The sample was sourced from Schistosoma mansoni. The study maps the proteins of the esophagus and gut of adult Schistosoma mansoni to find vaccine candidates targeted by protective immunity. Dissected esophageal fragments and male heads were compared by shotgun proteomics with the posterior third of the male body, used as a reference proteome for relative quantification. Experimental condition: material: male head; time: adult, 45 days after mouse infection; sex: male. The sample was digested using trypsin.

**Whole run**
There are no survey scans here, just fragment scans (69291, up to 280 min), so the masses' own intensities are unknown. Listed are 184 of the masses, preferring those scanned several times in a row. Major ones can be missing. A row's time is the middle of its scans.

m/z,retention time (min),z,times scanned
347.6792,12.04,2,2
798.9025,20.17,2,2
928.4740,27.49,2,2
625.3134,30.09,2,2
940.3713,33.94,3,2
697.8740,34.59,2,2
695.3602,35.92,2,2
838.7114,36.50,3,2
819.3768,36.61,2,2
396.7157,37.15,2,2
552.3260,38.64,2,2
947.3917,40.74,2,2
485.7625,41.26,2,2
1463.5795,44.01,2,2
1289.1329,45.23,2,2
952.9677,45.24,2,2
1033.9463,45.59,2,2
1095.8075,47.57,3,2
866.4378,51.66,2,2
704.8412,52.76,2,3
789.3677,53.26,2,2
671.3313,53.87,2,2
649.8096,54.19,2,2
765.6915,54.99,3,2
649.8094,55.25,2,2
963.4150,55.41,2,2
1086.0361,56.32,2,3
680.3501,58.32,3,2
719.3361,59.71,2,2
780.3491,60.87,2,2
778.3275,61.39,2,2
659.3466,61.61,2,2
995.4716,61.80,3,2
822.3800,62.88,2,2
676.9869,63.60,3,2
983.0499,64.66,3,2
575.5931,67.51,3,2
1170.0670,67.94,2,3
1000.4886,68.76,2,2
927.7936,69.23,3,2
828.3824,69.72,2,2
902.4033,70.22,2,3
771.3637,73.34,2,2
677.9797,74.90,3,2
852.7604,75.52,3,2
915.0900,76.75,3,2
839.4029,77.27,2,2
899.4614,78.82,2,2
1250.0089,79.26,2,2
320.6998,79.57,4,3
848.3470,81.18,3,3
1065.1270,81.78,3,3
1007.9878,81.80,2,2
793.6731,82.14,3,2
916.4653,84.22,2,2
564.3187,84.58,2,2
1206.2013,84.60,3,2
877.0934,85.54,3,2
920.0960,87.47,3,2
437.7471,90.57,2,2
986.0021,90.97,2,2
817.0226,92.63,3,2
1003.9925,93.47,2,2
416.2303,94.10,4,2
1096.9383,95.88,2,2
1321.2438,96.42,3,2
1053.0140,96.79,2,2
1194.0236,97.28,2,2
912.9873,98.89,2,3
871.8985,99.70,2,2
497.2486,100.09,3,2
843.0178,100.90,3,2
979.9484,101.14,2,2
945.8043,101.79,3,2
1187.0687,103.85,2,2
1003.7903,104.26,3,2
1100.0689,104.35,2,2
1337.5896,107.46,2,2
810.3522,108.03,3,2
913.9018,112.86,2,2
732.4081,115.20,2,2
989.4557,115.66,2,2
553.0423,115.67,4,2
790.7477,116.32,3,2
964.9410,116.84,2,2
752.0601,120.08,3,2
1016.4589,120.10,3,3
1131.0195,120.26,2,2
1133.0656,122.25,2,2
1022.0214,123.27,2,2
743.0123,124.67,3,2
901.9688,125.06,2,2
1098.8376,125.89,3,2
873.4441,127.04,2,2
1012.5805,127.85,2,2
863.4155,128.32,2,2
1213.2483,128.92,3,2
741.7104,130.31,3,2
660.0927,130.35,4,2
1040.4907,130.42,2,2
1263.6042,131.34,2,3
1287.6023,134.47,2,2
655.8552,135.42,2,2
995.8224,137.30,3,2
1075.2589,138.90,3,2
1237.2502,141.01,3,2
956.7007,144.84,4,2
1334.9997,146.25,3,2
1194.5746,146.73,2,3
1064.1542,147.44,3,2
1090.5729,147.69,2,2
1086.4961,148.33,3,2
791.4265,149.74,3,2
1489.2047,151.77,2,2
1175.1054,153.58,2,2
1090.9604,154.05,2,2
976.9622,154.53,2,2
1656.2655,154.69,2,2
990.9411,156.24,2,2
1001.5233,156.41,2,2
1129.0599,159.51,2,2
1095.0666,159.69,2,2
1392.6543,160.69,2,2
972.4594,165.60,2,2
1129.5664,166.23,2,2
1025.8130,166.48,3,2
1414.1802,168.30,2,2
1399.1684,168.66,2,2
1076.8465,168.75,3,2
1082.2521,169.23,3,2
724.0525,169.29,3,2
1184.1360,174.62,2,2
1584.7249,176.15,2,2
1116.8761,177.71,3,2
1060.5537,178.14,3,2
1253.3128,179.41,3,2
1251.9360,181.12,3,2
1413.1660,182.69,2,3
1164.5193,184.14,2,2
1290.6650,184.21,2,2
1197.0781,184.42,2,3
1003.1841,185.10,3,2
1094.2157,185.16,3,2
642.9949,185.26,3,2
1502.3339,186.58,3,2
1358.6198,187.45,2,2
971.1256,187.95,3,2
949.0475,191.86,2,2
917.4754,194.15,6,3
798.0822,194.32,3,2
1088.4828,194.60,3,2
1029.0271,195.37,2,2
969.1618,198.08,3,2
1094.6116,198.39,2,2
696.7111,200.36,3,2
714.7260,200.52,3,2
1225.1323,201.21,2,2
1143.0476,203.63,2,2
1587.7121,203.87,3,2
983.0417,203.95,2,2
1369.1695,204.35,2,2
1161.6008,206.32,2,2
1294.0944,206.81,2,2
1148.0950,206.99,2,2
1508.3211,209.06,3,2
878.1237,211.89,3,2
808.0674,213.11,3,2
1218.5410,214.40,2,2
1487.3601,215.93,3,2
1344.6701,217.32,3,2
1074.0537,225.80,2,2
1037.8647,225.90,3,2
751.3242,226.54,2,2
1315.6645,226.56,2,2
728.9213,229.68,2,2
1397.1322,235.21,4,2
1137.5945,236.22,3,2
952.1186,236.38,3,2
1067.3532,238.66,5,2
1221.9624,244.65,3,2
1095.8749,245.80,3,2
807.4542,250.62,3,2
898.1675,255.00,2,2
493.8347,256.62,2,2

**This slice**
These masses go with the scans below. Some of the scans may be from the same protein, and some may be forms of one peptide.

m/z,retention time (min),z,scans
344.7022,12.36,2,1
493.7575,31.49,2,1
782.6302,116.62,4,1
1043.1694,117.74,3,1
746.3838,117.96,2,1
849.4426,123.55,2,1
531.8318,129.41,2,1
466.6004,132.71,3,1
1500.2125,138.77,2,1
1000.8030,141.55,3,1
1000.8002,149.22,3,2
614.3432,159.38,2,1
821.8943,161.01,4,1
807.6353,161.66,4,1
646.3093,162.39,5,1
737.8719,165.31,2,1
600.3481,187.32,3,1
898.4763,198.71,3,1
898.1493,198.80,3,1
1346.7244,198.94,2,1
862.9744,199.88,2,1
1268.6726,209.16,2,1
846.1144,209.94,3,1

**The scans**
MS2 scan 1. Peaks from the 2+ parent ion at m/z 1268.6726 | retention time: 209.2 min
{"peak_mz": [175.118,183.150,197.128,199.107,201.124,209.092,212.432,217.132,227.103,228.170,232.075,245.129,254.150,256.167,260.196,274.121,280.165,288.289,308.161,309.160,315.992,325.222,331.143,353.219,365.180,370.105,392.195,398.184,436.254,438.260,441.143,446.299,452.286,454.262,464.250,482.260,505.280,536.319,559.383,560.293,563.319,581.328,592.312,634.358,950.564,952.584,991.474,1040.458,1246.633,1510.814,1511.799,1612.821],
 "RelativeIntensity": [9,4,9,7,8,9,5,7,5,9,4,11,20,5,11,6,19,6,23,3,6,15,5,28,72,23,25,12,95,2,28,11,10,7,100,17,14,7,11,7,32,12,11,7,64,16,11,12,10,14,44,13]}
Peak labels:
mz,ion
260.20,y(2)
446.30,y(4)
559.38,y(5)
950.56,y(8)
1510.81,y(12)
227.10,b(2)
482.26,b(5)
581.33,b(6)
209.09,b(2)-H2O
308.16,b(3)-H2O
365.18,b(4)-H2O
464.25,b(5)-H2O
563.32,b(6)-H2O
634.36,b(7)-H2O
199.11,a(2)
197.13,internal PV
201.12,internal LS
217.13,internal PF-CO
232.08,internal AC(+57.02)
245.13,internal PF
254.15,internal PVG
256.17,internal VGV
274.12,internal C(+57.02)I
331.14,internal VAC(+57.02)
353.22,internal PVGV
392.20,internal PFF
398.18,internal PWN
452.29,internal PVGVV
505.28,internal PFFL
592.31,internal PFFLS
Best hit: EPVGVVAC(+57.02)ITPWNYPFFLSVLK - 0.90

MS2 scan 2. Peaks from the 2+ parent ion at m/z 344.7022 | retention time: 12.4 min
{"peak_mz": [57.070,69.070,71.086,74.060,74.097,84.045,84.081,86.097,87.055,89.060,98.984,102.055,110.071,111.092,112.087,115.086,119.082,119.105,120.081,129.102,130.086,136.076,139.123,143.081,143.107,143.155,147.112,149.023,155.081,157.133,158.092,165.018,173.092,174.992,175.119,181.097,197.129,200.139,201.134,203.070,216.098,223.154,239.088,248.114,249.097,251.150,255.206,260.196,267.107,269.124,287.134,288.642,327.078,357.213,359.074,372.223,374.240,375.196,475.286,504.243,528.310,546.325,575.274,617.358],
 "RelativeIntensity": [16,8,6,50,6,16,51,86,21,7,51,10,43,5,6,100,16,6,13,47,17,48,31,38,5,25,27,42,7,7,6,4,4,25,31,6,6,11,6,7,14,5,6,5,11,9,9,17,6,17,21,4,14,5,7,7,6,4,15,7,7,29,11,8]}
Peak labels:
mz,ion
147.11,y(1)
260.20,y(2)
374.24,y(3)
475.29,y(4)
546.33,y(5)
617.36,y(6)
143.08,b(2)
129.10,y(1)-H2O
130.09,y(1)-NH3
357.21,y(3)-NH3
528.31,y(5)-H2O
115.09,a(2)
269.12,internal ATN-H2O
287.13,internal ATN
74.06,T immonium
84.08,K-NH3 immonium
86.10,L/I immonium
87.06,N immonium
Best hit: AAATNIK - 0.99

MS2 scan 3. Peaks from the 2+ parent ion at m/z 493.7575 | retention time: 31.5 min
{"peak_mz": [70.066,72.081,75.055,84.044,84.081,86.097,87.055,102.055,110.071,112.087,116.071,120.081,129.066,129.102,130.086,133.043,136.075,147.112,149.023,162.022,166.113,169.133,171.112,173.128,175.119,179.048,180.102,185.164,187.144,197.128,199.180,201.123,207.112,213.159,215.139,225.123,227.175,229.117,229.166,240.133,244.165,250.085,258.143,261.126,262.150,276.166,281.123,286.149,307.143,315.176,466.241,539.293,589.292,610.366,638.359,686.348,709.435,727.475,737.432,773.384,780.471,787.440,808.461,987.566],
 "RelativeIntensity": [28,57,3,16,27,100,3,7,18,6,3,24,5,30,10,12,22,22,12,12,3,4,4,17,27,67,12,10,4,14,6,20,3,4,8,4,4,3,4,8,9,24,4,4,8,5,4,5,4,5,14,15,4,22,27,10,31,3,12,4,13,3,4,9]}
Peak labels:
mz,ion
179.05,y(1)
250.09,y(2)
286.15,b(2)
539.29,b(5)
638.36,b(6)
737.43,b(7)
808.46,b(8)
610.37,a(6)
709.44,a(7)
780.47,a(8)
70.07,P immonium
72.08,V immonium
84.04,E-H2O immonium
102.06,E immonium
112.09,R-NH3 immonium
133.04,C(cam) immonium
Best hit: REPVGVVAC(+57.02) - 0.98

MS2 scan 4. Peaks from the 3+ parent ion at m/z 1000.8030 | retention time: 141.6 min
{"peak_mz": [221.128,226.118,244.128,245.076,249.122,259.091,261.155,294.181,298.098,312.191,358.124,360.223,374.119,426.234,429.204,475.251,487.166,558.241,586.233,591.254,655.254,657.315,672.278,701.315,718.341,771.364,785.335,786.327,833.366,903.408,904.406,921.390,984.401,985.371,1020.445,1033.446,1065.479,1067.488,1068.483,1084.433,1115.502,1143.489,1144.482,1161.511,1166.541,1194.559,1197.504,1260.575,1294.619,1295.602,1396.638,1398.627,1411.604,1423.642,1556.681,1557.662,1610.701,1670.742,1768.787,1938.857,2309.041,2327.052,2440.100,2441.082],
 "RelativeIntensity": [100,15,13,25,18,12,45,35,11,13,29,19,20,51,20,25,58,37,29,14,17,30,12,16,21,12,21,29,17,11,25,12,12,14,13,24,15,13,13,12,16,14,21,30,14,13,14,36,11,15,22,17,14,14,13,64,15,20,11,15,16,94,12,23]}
Peak labels:
mz,ion
261.16,y(2)
360.22,y(3)
475.25,y(4)
718.34,y(6)
833.37,y(7)
904.41,y(8)
1033.45,y(9)
1161.51,y(10)
1260.58,y(11)
1557.66,y(13)
1670.74,y(14)
1115.50,y(19)²⁺
2327.05,y(20)
2441.08,y(21)
249.12,b(2)
244.13,y(2)-NH3
701.32,y(6)-NH3
1143.49,y(10)-H2O
1144.48,y(10)-NH3
2309.04,y(20)-H2O
657.32,b(6)-NH3
221.13,a(2)
259.09,internal EE
294.18,internal PTI-H2O
298.10,internal C(+57.02)H
312.19,internal PTI
426.23,internal PTIN
558.24,internal PTTEE
Best hit: TFPTINPTTEEVIC(+57.02)HVQEADQN(+0.98)DVNK - 0.95

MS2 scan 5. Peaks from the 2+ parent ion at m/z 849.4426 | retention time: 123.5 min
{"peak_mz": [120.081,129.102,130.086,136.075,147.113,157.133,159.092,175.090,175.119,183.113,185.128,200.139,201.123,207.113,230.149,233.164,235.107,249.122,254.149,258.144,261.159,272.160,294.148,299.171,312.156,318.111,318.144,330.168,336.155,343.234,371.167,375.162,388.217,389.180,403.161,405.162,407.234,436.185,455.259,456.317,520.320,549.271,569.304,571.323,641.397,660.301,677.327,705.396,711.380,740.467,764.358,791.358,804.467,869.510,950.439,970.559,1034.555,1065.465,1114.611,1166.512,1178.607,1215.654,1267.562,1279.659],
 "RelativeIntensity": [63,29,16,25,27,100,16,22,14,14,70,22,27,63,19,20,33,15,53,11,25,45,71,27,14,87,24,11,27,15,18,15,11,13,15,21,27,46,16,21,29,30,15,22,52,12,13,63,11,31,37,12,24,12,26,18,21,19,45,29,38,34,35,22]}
Peak labels:
mz,ion
147.11,y(1)
294.15,y(2)
407.23,y(3)
520.32,y(4)
705.40,y(6)
804.47,y(7)
1034.56,y(9)
1178.61,y(11)
1279.66,y(12)
185.13,b(2)
272.16,b(3)
129.10,y(1)-H2O
130.09,y(1)-NH3
230.15,y(2)-CH4SO
343.23,y(3)-CH4SO
456.32,y(4)-CH4SO
641.40,y(6)-CH4SO
740.47,y(7)-CH4SO
869.51,y(8)-CH4SO
970.56,y(9)-CH4SO
1114.61,y(11)-CH4SO
1215.65,y(12)-CH4SO
254.15,b(3)-H2O
157.13,a(2)
299.17,internal GQL
312.16,internal TEV-H2O
318.14,internal SFT-H2O
330.17,internal TEV
336.16,internal SFT
120.08,F immonium
Best hit: AISFTGSTEVGQLIM(+15.99)K - 0.99

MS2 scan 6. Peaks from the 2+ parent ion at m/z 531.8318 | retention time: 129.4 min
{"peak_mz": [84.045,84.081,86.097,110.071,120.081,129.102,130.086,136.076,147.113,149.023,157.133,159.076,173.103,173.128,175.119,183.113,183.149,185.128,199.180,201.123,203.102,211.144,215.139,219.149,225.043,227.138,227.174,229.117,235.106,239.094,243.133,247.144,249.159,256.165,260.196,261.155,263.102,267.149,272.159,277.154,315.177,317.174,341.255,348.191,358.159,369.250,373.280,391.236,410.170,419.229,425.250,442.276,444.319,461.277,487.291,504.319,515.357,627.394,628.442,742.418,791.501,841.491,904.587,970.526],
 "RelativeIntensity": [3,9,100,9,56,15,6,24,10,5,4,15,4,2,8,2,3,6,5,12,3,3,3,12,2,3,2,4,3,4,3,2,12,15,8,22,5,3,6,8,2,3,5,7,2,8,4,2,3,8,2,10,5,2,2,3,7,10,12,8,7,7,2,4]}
Peak labels:
mz,ion
147.11,y(1)
260.20,y(2)
373.28,y(3)
444.32,y(4)
515.36,y(5)
628.44,y(6)
791.50,y(7)
904.59,y(8)
159.08,b(2)
272.16,b(3)
129.10,y(1)-H2O
130.09,y(1)-NH3
256.17,internal LAA
348.19,internal ALY
369.25,internal LAAL
419.23,internal YLAA
461.28,internal ALYL
84.08,K-NH3 immonium
86.10,L/I immonium
136.08,Y immonium
Best hit: SALYLAALIK - 0.99

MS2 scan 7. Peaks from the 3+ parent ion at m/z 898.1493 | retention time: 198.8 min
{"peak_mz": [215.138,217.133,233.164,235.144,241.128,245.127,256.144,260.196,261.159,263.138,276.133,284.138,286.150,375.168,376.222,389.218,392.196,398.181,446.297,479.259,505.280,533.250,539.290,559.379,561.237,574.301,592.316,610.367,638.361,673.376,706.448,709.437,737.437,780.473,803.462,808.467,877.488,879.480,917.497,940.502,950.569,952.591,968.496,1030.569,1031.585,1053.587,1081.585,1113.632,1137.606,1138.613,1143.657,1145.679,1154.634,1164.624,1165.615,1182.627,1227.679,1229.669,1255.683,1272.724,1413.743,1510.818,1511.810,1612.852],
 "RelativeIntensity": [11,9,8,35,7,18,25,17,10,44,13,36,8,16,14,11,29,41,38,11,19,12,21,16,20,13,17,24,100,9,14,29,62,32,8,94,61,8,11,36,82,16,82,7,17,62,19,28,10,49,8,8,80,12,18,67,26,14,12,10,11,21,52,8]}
Against scan 1, this peptide measures about 156.10 Da heavier. Recurring here: scan 1's y(2), y(4), y(5), y(8) and y(12). Moved by the same mass: that scan's b(5) to 638.36 (b(6) here).
Peak labels:
mz,ion
260.20,y(2)
446.30,y(4)
559.38,y(5)
706.45,y(6)
950.57,y(8)
1113.63,y(9)
1227.68,y(10)
1413.74,y(11)
1510.82,y(12)
286.15,b(2)
539.29,b(5)
638.36,b(6)
808.47,b(8)
968.50,b(9)
1081.59,b(10)
1182.63,b(11)
215.14,y(4)-NH3²⁺
1164.62,b(11)-H2O
610.37,a(6)
780.47,a(8)
940.50,a(9)
1053.59,a(10)
1154.63,a(11)
217.13,internal PF-CO
233.16,internal FL-CO
245.13,internal PF
256.14,internal PW-CO
261.16,internal FL
284.14,internal PW
375.17,internal C(+57.02)IT
392.20,internal PFF
398.18,internal PWN
505.28,internal PFFL
592.32,internal PFFLS
Best hit: REPVGVVAC(+57.02)ITPWNYPFFLSVLK - 0.99

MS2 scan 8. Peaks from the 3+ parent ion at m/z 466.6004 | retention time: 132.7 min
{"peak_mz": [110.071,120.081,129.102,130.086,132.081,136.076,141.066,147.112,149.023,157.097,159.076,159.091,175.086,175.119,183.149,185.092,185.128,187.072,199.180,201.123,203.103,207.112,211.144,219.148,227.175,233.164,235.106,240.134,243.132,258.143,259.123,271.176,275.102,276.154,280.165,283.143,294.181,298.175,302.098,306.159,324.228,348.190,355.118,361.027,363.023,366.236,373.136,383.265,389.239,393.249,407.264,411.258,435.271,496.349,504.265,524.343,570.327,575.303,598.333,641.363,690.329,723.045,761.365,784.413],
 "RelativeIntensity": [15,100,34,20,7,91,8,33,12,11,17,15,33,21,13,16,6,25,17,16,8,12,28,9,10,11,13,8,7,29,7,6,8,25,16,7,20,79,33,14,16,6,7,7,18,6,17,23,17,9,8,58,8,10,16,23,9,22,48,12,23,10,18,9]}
Peak labels:
mz,ion
147.11,y(1)
276.15,y(2)
389.24,y(3)
504.27,y(4)
575.30,y(5)
690.33,y(6)
761.37,y(7)
185.09,b(2)
298.18,b(3)
411.26,b(4)
524.34,b(5)
129.10,y(1)-H2O
130.09,y(1)-NH3
258.14,y(2)-H2O
280.17,b(3)-H2O
393.25,b(4)-H2O
157.10,a(2)
383.27,a(4)
496.35,a(5)
302.10,internal DAD
324.23,internal PLI
373.14,internal ADAD
Best hit: SPLIILADADIEK - 0.99

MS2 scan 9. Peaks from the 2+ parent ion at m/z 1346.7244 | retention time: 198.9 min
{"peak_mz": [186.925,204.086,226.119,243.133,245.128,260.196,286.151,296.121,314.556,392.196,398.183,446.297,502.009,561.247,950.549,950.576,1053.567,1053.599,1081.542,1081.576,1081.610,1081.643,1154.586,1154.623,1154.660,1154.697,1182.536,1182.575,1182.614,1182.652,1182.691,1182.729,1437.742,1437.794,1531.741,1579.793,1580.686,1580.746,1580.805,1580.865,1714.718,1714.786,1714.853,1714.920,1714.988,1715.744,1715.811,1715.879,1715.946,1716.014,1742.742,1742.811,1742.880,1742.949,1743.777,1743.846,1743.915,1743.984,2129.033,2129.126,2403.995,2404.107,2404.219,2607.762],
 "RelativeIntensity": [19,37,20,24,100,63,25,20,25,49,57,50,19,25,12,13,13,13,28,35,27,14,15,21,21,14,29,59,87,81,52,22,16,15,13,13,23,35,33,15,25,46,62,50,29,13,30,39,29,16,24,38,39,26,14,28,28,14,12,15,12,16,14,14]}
The same neutral mass as scan 7, at another charge and at about the same time. Shared peaks include scan 7's b(2), b(10), b(11), y(2), y(4) and y(8).
Peak labels:
mz,ion
260.20,y(2)
446.30,y(4)
950.58,y(8)
286.15,b(2)
1081.58,b(10)
1182.61,b(11)
1579.79,b(14)
1742.88,b(15)
Best hit: REPVGVVAC(+57.02)ITPWNYPFFLSVLK - 0.90

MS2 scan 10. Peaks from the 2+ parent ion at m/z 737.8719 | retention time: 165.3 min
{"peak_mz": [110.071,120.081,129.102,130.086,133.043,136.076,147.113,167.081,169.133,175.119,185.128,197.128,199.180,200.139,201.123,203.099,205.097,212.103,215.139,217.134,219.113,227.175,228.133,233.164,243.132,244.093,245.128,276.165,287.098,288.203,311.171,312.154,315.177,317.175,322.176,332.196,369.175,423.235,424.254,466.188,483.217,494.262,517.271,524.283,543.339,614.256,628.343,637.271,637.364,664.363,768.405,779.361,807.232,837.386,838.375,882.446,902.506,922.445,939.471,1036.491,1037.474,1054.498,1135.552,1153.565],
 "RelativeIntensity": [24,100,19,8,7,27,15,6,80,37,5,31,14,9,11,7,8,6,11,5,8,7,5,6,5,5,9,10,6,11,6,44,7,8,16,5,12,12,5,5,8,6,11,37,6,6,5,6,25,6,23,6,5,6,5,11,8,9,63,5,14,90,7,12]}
Peak labels:
mz,ion
175.12,y(1)
276.17,y(2)
423.24,y(3)
524.28,y(4)
637.36,y(5)
768.41,y(6)
882.45,y(7)
939.47,y(8)
1054.50,y(9)
1153.57,y(10)
322.18,b(3)
838.38,b(8)
922.45,y(8)-NH3
1036.49,y(9)-H2O
1037.47,y(9)-NH3
1135.55,y(10)-H2O
197.13,a(2)
215.14,internal IT
287.10,internal DGN
312.15,internal PVD
369.18,internal PVDG
483.22,internal PVDGN
614.26,internal PVDGNM
120.08,F immonium
Best hit: (-17.03)-QLPVDGNMITFTR - 0.99

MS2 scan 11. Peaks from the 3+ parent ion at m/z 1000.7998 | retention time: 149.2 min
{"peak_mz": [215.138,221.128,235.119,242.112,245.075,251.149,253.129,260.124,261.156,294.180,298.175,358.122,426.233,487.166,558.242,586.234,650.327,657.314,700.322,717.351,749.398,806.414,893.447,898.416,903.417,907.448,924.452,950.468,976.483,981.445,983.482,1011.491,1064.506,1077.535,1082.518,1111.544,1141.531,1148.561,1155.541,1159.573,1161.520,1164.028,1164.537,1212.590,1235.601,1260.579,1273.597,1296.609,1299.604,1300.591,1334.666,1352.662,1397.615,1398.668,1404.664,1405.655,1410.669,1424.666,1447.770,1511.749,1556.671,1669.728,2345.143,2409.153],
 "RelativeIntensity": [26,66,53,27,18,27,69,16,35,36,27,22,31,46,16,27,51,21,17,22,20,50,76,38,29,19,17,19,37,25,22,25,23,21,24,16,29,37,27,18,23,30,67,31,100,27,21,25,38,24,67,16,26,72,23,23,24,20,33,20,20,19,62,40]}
The same precursor as scan 4, but 8 min later. A modification may sit on another residue here, which would move the fragments between the two sites. Recurring here: that scan's y(2), y(10) and y(11).
Peak labels:
mz,ion
261.16,y(2)
717.35,y(6)
903.42,y(8)
1161.52,y(10)
1260.58,y(11)
1397.62,y(12)
1164.03,y(20)²⁺
700.32,y(6)-NH3
657.31,b(6)-NH3
221.13,a(2)
1164.54,y(20)²⁺+i
Best hit: TFPTINPTTEEVIC(+57.02)HVQ(+0.98)EADQNDVNK - 0.85

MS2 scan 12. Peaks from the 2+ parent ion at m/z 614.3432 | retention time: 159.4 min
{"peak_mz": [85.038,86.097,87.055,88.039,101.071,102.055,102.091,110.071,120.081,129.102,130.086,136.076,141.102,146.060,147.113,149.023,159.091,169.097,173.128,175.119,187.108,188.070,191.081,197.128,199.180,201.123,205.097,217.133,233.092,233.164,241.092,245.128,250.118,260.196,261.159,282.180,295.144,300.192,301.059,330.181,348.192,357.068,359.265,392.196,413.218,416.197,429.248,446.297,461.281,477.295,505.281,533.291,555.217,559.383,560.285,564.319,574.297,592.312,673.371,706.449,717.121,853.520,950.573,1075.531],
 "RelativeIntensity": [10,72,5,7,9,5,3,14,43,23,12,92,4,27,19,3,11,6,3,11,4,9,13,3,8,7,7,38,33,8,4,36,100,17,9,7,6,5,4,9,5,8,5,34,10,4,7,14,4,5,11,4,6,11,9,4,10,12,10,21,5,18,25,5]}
Relative to scan 1, this peptide measures about 1308.66 Da lighter. The peaks in common include that scan's y(2), y(4), y(5) and y(8).
Peak labels:
mz,ion
147.11,y(1)
260.20,y(2)
359.27,y(3)
446.30,y(4)
559.38,y(5)
706.45,y(6)
853.52,y(7)
950.57,y(8)
129.10,y(1)-H2O
130.09,y(1)-NH3
87.06,a(1)
250.12,a(2)
169.10,internal SV-H2O
173.13,internal LS-CO
187.11,internal SV
201.12,internal LS
217.13,internal PF-CO
233.16,internal FL-CO
245.13,internal PF
261.16,internal FL
282.18,internal LSV-H2O
295.14,internal FF
300.19,internal LSV
330.18,internal FLS-H2O
348.19,internal FLS
392.20,internal PFF
505.28,internal PFFL
592.31,internal PFFLS
86.10,L/I immonium
120.08,F immonium
136.08,Y immonium
Best hit: NYPFFLSVLK - 0.99

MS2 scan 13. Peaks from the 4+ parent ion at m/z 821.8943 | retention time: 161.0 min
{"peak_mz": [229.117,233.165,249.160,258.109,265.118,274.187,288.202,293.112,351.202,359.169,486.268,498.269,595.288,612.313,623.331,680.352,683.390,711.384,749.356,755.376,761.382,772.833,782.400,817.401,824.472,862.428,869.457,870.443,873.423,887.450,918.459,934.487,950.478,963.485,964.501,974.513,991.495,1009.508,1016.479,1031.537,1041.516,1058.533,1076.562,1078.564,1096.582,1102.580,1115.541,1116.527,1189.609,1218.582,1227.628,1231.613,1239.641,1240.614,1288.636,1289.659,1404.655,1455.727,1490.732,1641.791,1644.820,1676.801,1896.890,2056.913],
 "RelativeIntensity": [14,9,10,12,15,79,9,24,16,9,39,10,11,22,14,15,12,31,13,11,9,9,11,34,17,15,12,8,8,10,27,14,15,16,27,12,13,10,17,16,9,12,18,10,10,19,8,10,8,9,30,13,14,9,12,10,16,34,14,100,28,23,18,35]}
Peak labels:
mz,ion
274.19,y(2)
486.27,y(4)
680.35,y(5)
817.40,y(6)
918.46,y(7)
1031.54,y(8)
1102.58,y(9)
1231.61,y(10)
1288.64,y(11)
1490.73,y(13)
1676.80,y(15)
1896.89,y(17)
2056.91,y(18)
258.11,b(3)
755.38,b(8)
1016.48,b(10)
1115.54,b(11)
351.20,internal PPGV
498.27,internal PPGVF
612.31,internal PPGVFN
Best hit: EAGFPPGVFNVIC(+57.02)GYGETTGEALTHH(+57.02)PDVR - 0.40; EAGFPPGVFNVIC(+57.02)GYGETTGEALTH(+57.02)HPDVR - 0.35
Same sequence; the site is what is uncertain.

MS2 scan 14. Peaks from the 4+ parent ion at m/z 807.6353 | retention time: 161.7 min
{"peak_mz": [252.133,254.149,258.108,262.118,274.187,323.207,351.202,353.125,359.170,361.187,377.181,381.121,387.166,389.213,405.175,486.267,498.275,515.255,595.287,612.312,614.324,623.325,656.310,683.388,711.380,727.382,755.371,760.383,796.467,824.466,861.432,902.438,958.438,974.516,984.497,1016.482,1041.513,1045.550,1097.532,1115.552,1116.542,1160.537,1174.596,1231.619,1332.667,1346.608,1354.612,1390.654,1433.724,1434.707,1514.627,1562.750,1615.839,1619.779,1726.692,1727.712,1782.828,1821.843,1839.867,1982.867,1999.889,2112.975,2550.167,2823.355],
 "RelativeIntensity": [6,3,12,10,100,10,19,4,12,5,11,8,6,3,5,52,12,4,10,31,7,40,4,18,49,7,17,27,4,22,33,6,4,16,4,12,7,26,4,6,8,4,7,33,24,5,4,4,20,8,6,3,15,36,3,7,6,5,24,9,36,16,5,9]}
Peak labels:
mz,ion
274.19,y(2)
389.21,y(3)
486.27,y(4)
623.33,y(5)
760.38,y(6)
861.43,y(7)
974.52,y(8)
1045.55,y(9)
1174.60,y(10)
1231.62,y(11)
1332.67,y(12)
1433.72,y(13)
1562.75,y(14)
1619.78,y(15)
1782.83,y(16)
1839.87,y(17)
1999.89,y(18)
2112.98,y(19)
2823.36,y(26)
258.11,b(3)
405.18,b(4)
656.31,b(7)
755.37,b(8)
902.44,b(9)
1016.48,b(10)
1115.55,b(11)
1821.84,y(17)-H2O
1982.87,y(18)-NH3
387.17,b(4)-H2O
1097.53,b(11)-H2O
377.18,a(4)
727.38,a(8)
252.13,internal PPG
254.15,internal PGV
262.12,internal FN
351.20,internal PPGV
361.19,internal VFN
381.12,internal C(+57.02)GY
612.31,internal PPGVFN
Best hit: EAGFPPGVFNVIC(+57.02)GYGETTGEALTHHPDVR - 0.99

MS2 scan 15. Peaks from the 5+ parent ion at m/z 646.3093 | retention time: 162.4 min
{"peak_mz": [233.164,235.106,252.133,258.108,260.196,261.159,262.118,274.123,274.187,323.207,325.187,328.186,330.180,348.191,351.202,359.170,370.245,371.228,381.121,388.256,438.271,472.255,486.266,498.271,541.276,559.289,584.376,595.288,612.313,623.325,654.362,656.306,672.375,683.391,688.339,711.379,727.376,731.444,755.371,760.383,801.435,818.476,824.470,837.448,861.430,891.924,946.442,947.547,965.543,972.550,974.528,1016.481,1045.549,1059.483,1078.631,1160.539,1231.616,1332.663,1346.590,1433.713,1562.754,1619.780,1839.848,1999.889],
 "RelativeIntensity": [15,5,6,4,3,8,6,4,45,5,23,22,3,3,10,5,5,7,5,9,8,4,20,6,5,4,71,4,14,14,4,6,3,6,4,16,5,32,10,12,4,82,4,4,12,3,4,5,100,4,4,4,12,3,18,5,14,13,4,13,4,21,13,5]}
Same neutral mass as scan 14, in a different charge state. The peaks in common include scan 14's y(9), y(11), y(12), y(13), y(14), y(15), y(17) and y(18).
Peak labels:
mz,ion
274.19,y(2)
486.27,y(4)
623.33,y(5)
760.38,y(6)
861.43,y(7)
1045.55,y(9)
1231.62,y(11)
1332.66,y(12)
1433.71,y(13)
1562.75,y(14)
1619.78,y(15)
891.92,y(16)²⁺
1839.85,y(17)
1999.89,y(18)
258.11,b(3)
656.31,b(7)
755.37,b(8)
1016.48,b(10)
727.38,a(8)
252.13,internal PPG
351.20,internal PPGV
381.12,internal C(+57.02)GY
498.27,internal PPGVF
612.31,internal PPGVFN
Best hit: EAGFPPGVFNVIC(+57.02)GYGETTGEALTHHPDVR - 0.99

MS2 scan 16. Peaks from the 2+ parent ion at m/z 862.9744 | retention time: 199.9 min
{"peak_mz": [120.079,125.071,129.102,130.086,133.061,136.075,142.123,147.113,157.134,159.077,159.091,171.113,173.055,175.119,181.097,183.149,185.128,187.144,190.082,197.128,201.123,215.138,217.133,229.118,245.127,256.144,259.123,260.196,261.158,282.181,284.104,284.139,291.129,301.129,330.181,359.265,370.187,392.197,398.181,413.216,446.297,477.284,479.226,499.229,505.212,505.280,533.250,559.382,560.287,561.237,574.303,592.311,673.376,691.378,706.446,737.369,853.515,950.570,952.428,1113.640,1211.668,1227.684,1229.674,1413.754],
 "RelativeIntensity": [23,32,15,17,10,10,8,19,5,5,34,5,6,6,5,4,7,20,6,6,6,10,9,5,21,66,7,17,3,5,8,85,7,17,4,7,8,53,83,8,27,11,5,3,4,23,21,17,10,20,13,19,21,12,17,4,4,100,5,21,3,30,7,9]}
Against scan 12, this peptide measures about 497.26 Da heavier. Shared peaks include that scan's y(1), y(2), y(3), y(4), y(5), y(6), y(7) and y(8).
Peak labels:
mz,ion
147.11,y(1)
260.20,y(2)
359.27,y(3)
446.30,y(4)
559.38,y(5)
706.45,y(6)
853.52,y(7)
950.57,y(8)
1113.64,y(9)
1227.68,y(10)
1413.75,y(11)
215.14,b(2)
129.10,y(1)-H2O
130.09,y(1)-NH3
197.13,b(2)-H2O
187.14,a(2)
392.20,internal PFF
398.18,internal PWN
499.23,internal TPWN
505.28,internal PFFL
592.31,internal PFFLS
691.38,internal PFFLSV
120.08,F immonium
136.08,Y immonium
159.09,W immonium
Best hit: ITPWNYPFFLSVLK - 0.99

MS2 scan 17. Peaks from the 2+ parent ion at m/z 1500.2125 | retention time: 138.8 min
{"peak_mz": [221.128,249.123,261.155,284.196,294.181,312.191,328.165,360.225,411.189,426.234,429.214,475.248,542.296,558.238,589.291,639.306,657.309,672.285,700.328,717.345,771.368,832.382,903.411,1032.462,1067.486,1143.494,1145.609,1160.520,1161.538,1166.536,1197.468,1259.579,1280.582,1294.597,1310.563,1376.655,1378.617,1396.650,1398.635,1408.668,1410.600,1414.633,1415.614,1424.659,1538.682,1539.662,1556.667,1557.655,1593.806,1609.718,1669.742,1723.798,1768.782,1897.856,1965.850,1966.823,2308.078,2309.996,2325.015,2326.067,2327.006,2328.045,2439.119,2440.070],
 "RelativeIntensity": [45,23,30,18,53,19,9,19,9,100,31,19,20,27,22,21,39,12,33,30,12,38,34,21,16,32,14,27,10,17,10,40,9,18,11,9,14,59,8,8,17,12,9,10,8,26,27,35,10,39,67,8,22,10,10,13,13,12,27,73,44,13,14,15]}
Relative to scan 11, this peptide measures about 0.97 Da lighter. Recurring here: scan 11's y(2), y(6) and y(8). Shifted by that mass: that scan's y(12) to 1396.65.
Peak labels:
mz,ion
261.16,y(2)
360.23,y(3)
475.25,y(4)
589.29,y(5)
717.35,y(6)
832.38,y(7)
903.41,y(8)
1032.46,y(9)
1160.52,y(10)
1259.58,y(11)
1396.65,y(12)
1556.67,y(13)
1669.74,y(14)
1897.86,y(16)
2326.07,y(20)
2440.07,y(21)
249.12,b(2)
700.33,y(6)-NH3
1143.49,y(10)-NH3
1378.62,y(12)-H2O
1538.68,y(13)-H2O
1539.66,y(13)-NH3
2308.08,y(20)-H2O
328.17,b(3)-H2O
429.21,b(4)-H2O
542.30,b(5)-H2O
657.31,b(6)-NH3
1723.80,b(15)-NH3
221.13,a(2)
294.18,internal PTI-H2O
312.19,internal PTI
426.23,internal PTIN
558.24,internal PTTEE
Best hit: TFPTINPTTEEVIC(+57.02)HVQEADQNDVNK - 0.99

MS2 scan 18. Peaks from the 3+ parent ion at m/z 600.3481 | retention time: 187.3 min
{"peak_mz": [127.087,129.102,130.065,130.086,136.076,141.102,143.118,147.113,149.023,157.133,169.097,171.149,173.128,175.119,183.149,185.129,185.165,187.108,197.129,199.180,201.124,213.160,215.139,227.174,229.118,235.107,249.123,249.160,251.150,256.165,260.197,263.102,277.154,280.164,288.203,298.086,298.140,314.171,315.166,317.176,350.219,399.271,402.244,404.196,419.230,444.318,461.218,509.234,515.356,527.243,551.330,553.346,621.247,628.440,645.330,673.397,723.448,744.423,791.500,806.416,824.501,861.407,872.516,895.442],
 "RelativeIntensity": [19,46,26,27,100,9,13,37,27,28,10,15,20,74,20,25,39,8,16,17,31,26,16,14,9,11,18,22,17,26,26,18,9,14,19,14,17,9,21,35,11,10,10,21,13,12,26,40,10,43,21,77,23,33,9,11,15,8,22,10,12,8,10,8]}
Against scan 6, the neutral mass is about 736.37 Da heavier. Shared peaks include that scan's y(1), y(2), y(4), y(5), y(6) and y(7). Shifted by that mass: that scan's b(2) to 895.44 (b(9) here).
Peak labels:
mz,ion
147.11,y(1)
260.20,y(2)
444.32,y(4)
515.36,y(5)
628.44,y(6)
791.50,y(7)
169.10,b(2)
298.14,b(3)
527.24,b(5)
895.44,b(9)
129.10,y(1)-H2O
130.09,y(1)-NH3
509.23,b(5)-H2O
141.10,a(2)
256.17,internal LAA
419.23,internal YLAA
136.08,Y immonium
Best hit: PAEQTPLSALYLAALIK - 0.99

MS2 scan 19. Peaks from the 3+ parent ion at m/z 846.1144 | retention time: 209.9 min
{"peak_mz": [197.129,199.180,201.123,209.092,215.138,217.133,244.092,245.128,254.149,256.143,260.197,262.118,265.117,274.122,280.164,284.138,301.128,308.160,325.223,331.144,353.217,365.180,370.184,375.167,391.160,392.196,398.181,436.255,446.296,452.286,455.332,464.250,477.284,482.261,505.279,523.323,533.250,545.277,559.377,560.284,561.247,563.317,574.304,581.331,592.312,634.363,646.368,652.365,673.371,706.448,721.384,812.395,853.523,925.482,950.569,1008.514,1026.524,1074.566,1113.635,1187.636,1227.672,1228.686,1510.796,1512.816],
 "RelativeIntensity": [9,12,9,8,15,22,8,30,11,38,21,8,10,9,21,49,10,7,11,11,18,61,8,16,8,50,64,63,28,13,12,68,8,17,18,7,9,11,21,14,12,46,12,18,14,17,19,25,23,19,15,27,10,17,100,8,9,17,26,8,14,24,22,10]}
Same neutral mass as scan 1, in a different charge state. Recurring here: that scan's b(5), b(6), y(2), y(4), y(5), y(8) and y(12).
Peak labels:
mz,ion
260.20,y(2)
446.30,y(4)
559.38,y(5)
706.45,y(6)
853.52,y(7)
950.57,y(8)
1113.64,y(9)
1227.67,y(10)
1510.80,y(12)
482.26,b(5)
581.33,b(6)
652.37,b(7)
812.40,b(8)
925.48,b(9)
1026.52,b(10)
215.14,y(4)-NH3²⁺
209.09,b(2)-H2O
308.16,b(3)-H2O
365.18,b(4)-H2O
464.25,b(5)-H2O
563.32,b(6)-H2O
634.36,b(7)-H2O
1008.51,b(10)-H2O
197.13,internal PV
201.12,internal LS
217.13,internal PF-CO
245.13,internal PF
254.15,internal PVG
256.14,internal PW-CO
274.12,internal C(+57.02)I
284.14,internal PW
301.13,internal WN
331.14,internal VAC(+57.02)
353.22,internal PVGV
375.17,internal C(+57.02)IT
392.20,internal PFF
398.18,internal PWN
452.29,internal PVGVV
505.28,internal PFFL
523.32,internal PVGVVA
561.25,internal PWNY
592.31,internal PFFLS
Best hit: EPVGVVAC(+57.02)ITPWNYPFFLSVLK - 0.99

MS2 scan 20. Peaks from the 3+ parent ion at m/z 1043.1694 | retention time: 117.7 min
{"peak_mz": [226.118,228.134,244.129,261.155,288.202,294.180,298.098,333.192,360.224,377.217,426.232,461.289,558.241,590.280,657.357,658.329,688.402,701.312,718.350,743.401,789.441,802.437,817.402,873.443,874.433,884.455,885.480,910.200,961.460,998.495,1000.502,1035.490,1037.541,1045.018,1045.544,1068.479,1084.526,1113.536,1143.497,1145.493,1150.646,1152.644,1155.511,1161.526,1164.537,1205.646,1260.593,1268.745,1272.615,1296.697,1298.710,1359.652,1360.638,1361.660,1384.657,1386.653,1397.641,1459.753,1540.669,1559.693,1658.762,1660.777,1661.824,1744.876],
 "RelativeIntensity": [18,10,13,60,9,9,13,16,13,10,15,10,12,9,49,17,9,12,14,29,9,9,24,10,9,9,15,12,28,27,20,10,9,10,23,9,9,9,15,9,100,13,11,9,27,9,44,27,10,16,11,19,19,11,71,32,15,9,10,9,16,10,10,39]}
Peak labels:
mz,ion
261.16,y(2)
360.22,y(3)
377.22,b(3)
688.40,b(6)
802.44,b(7)
244.13,y(2)-NH3
1143.50,y(10)-NH3
Best hit: KTFPTINPTTEEVIC(+57.02)HVQEADQNDVNK - 0.60

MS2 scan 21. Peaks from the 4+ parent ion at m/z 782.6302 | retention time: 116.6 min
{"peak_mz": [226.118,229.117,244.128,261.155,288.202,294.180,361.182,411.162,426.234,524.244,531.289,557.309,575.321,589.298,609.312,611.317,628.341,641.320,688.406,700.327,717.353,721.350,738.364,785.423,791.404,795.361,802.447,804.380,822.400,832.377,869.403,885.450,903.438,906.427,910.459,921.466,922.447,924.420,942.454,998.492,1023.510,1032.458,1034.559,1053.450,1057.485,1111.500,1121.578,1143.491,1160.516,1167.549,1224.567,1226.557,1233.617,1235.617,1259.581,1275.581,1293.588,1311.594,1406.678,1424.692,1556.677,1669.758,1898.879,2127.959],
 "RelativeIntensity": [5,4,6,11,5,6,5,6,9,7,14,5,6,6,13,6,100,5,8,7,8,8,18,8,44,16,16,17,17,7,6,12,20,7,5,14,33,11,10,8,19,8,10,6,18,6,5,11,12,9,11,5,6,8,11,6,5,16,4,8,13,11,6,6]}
Relative to scan 17, this peptide measures about 128.08 Da heavier. Recurring here: scan 17's y(5), y(6), y(7), y(9), y(10), y(11), y(13) and y(14).
Peak labels:
mz,ion
261.16,y(2)
589.30,y(5)
717.35,y(6)
832.38,y(7)
1032.46,y(9)
1160.52,y(10)
1259.58,y(11)
1556.68,y(13)
1669.76,y(14)
2127.96,y(18)
575.32,b(5)
688.41,b(6)
802.45,b(7)
804.38,b(21)³⁺
244.13,y(2)-NH3
700.33,y(6)-NH3
1143.49,y(10)-NH3
557.31,b(5)-H2O
785.42,b(7)-NH3
426.23,internal PTIN
Best hit: KTFPTINPTTEEVIC(+57.02)HVQEADQNDVNK - 0.99

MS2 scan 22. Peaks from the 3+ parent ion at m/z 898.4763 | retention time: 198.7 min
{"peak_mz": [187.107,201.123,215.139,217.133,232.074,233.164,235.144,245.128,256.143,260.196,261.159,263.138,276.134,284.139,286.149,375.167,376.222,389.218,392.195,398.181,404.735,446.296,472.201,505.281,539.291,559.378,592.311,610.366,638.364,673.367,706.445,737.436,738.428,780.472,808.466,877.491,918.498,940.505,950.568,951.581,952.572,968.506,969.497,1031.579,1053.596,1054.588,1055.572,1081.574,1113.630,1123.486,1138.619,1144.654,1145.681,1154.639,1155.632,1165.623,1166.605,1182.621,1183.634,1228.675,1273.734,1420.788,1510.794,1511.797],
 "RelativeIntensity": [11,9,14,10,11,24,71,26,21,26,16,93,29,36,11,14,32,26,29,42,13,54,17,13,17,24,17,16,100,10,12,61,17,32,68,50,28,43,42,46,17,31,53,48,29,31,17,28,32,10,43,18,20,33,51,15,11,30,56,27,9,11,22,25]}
Against scan 9, this peptide measures about 0.97 Da heavier. Shared peaks include that scan's b(2), b(10), b(11), y(2), y(4) and y(8).
Peak labels:
mz,ion
260.20,y(2)
446.30,y(4)
559.38,y(5)
706.45,y(6)
950.57,y(8)
1113.63,y(9)
1228.68,y(10)
1511.80,y(12)
286.15,b(2)
539.29,b(5)
638.36,b(6)
737.44,b(7)
808.47,b(8)
404.74,b(8)²⁺
968.51,b(9)
1081.57,b(10)
1182.62,b(11)
215.14,y(4)-NH3²⁺
610.37,a(6)
780.47,a(8)
940.51,a(9)
375.17,internal C(+57.02)IT
392.20,internal PFF
505.28,internal PFFL
592.31,internal PFFLS
Best hit: REPVGVVAC(+57.02)ITPWN(+0.98)YPFFLSVLK - 0.90; REPVGVVAC(+57.02)ITPWNYPFFLSVLK at M+1 - 0.05
Deamidation and a 13C precursor both add about 1 Da.

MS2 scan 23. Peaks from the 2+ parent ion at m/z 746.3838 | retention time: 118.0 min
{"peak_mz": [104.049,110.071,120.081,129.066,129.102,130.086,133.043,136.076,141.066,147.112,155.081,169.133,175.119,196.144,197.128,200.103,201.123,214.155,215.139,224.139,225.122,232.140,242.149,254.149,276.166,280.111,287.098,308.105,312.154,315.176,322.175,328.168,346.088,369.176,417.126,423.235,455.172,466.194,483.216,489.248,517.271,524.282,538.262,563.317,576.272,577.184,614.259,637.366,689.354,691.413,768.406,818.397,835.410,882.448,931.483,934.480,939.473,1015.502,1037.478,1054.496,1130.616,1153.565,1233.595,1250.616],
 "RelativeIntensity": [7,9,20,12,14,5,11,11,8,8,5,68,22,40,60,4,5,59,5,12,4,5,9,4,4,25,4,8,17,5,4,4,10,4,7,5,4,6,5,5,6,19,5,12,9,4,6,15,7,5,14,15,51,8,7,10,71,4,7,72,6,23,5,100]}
Relative to scan 10, this peptide measures about 17.02 Da heavier. The peaks in common include that scan's y(3), y(4), y(5), y(6), y(7), y(8), y(9) and y(10).
Peak labels:
mz,ion
175.12,y(1)
276.17,y(2)
423.24,y(3)
524.28,y(4)
637.37,y(5)
768.41,y(6)
882.45,y(7)
939.47,y(8)
1054.50,y(9)
1153.57,y(10)
1250.62,y(11)
242.15,b(2)
1037.48,y(9)-NH3
1233.60,y(11)-NH3
224.14,b(2)-H2O
225.12,b(2)-NH3
322.18,b(3)-NH3
214.16,a(2)
169.13,internal PV-CO
197.13,internal PV
215.14,internal IT
287.10,internal DGN
312.15,internal PVD
369.18,internal PVDG
483.22,internal PVDGN
614.26,internal PVDGNM
120.08,F immonium
Best hit: QLPVDGNMITFTR - 0.99

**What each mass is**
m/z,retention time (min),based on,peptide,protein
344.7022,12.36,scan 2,AAATNIK,"Aldehyde dehydrogenase,putative (G4LWI3)"
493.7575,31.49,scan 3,REPVGVVAC(+57.02),"Aldehyde dehydrogenase,putative (G4LWI3)"
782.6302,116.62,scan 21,KTFPTINPTTEEVIC(+57.02)HVQEADQNDVNK,"Aldehyde dehydrogenase,putative (G4LWI3)"
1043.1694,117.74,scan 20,KTFPTINPTTEEVIC(+57.02)HVQEADQNDVNK (uncertain),"Aldehyde dehydrogenase,putative (G4LWI3), if the peptide is right"
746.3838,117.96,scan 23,QLPVDGNMITFTR,"Aldehyde dehydrogenase,putative (G4LWI3)"
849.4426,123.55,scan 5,AISFTGSTEVGQLIM(+15.99)K,"Aldehyde dehydrogenase,putative (G4LWI3)"
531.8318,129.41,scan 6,SALYLAALIK,"Aldehyde dehydrogenase,putative (G4LWI3)"
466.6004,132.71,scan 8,SPLIILADADIEK,"Aldehyde dehydrogenase,putative (G4LWI3)"
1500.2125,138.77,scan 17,TFPTINPTTEEVIC(+57.02)HVQEADQNDVNK,"Aldehyde dehydrogenase,putative (G4LWI3)"
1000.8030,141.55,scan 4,TFPTINPTTEEVIC(+57.02)HVQEADQN(+0.98)DVNK,"Aldehyde dehydrogenase,putative (G4LWI3)"
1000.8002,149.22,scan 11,TFPTINPTTEEVIC(+57.02)HVQ(+0.98)EADQNDVNK,"Aldehyde dehydrogenase,putative (G4LWI3)"
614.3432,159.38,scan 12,NYPFFLSVLK,"Aldehyde dehydrogenase,putative (G4LWI3)"
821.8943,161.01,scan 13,EAGFPPGVFNVIC(+57.02)GYGETTGEALTHH(+57.02)PDVR (only a guess),"Aldehyde dehydrogenase,putative (G4LWI3), if the peptide is right"
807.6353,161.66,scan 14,EAGFPPGVFNVIC(+57.02)GYGETTGEALTHHPDVR,"Aldehyde dehydrogenase,putative (G4LWI3)"
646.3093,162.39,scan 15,EAGFPPGVFNVIC(+57.02)GYGETTGEALTHHPDVR,"Aldehyde dehydrogenase,putative (G4LWI3)"
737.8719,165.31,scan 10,(-17.03)-QLPVDGNMITFTR,"Aldehyde dehydrogenase,putative (G4LWI3)"
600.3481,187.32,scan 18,PAEQTPLSALYLAALIK,"Aldehyde dehydrogenase,putative (G4LWI3)"
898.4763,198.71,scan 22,REPVGVVAC(+57.02)ITPWN(+0.98)YPFFLSVLK,"Aldehyde dehydrogenase,putative (G4LWI3)"
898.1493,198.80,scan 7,REPVGVVAC(+57.02)ITPWNYPFFLSVLK,"Aldehyde dehydrogenase,putative (G4LWI3)"
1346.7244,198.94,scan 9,REPVGVVAC(+57.02)ITPWNYPFFLSVLK,"Aldehyde dehydrogenase,putative (G4LWI3)"
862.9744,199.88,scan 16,ITPWNYPFFLSVLK,"Aldehyde dehydrogenase,putative (G4LWI3)"
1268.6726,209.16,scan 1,EPVGVVAC(+57.02)ITPWNYPFFLSVLK,"Aldehyde dehydrogenase,putative (G4LWI3)"
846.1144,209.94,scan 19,EPVGVVAC(+57.02)ITPWNYPFFLSVLK,"Aldehyde dehydrogenase,putative (G4LWI3)"

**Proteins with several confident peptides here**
- Scans 1, 2, 3, 4, 5, 6, 7, 8, 9, 10, 11, 12, 14, 15, 16, 17, 18, 19, 21, 22 and 23: 14 peptides of Aldehyde dehydrogenase,putative (G4LWI3). These scans cover residues 28-54, 135-170, 185-254 and 264-276 of its 491 residues. Scans 13 and 20 may belong here too.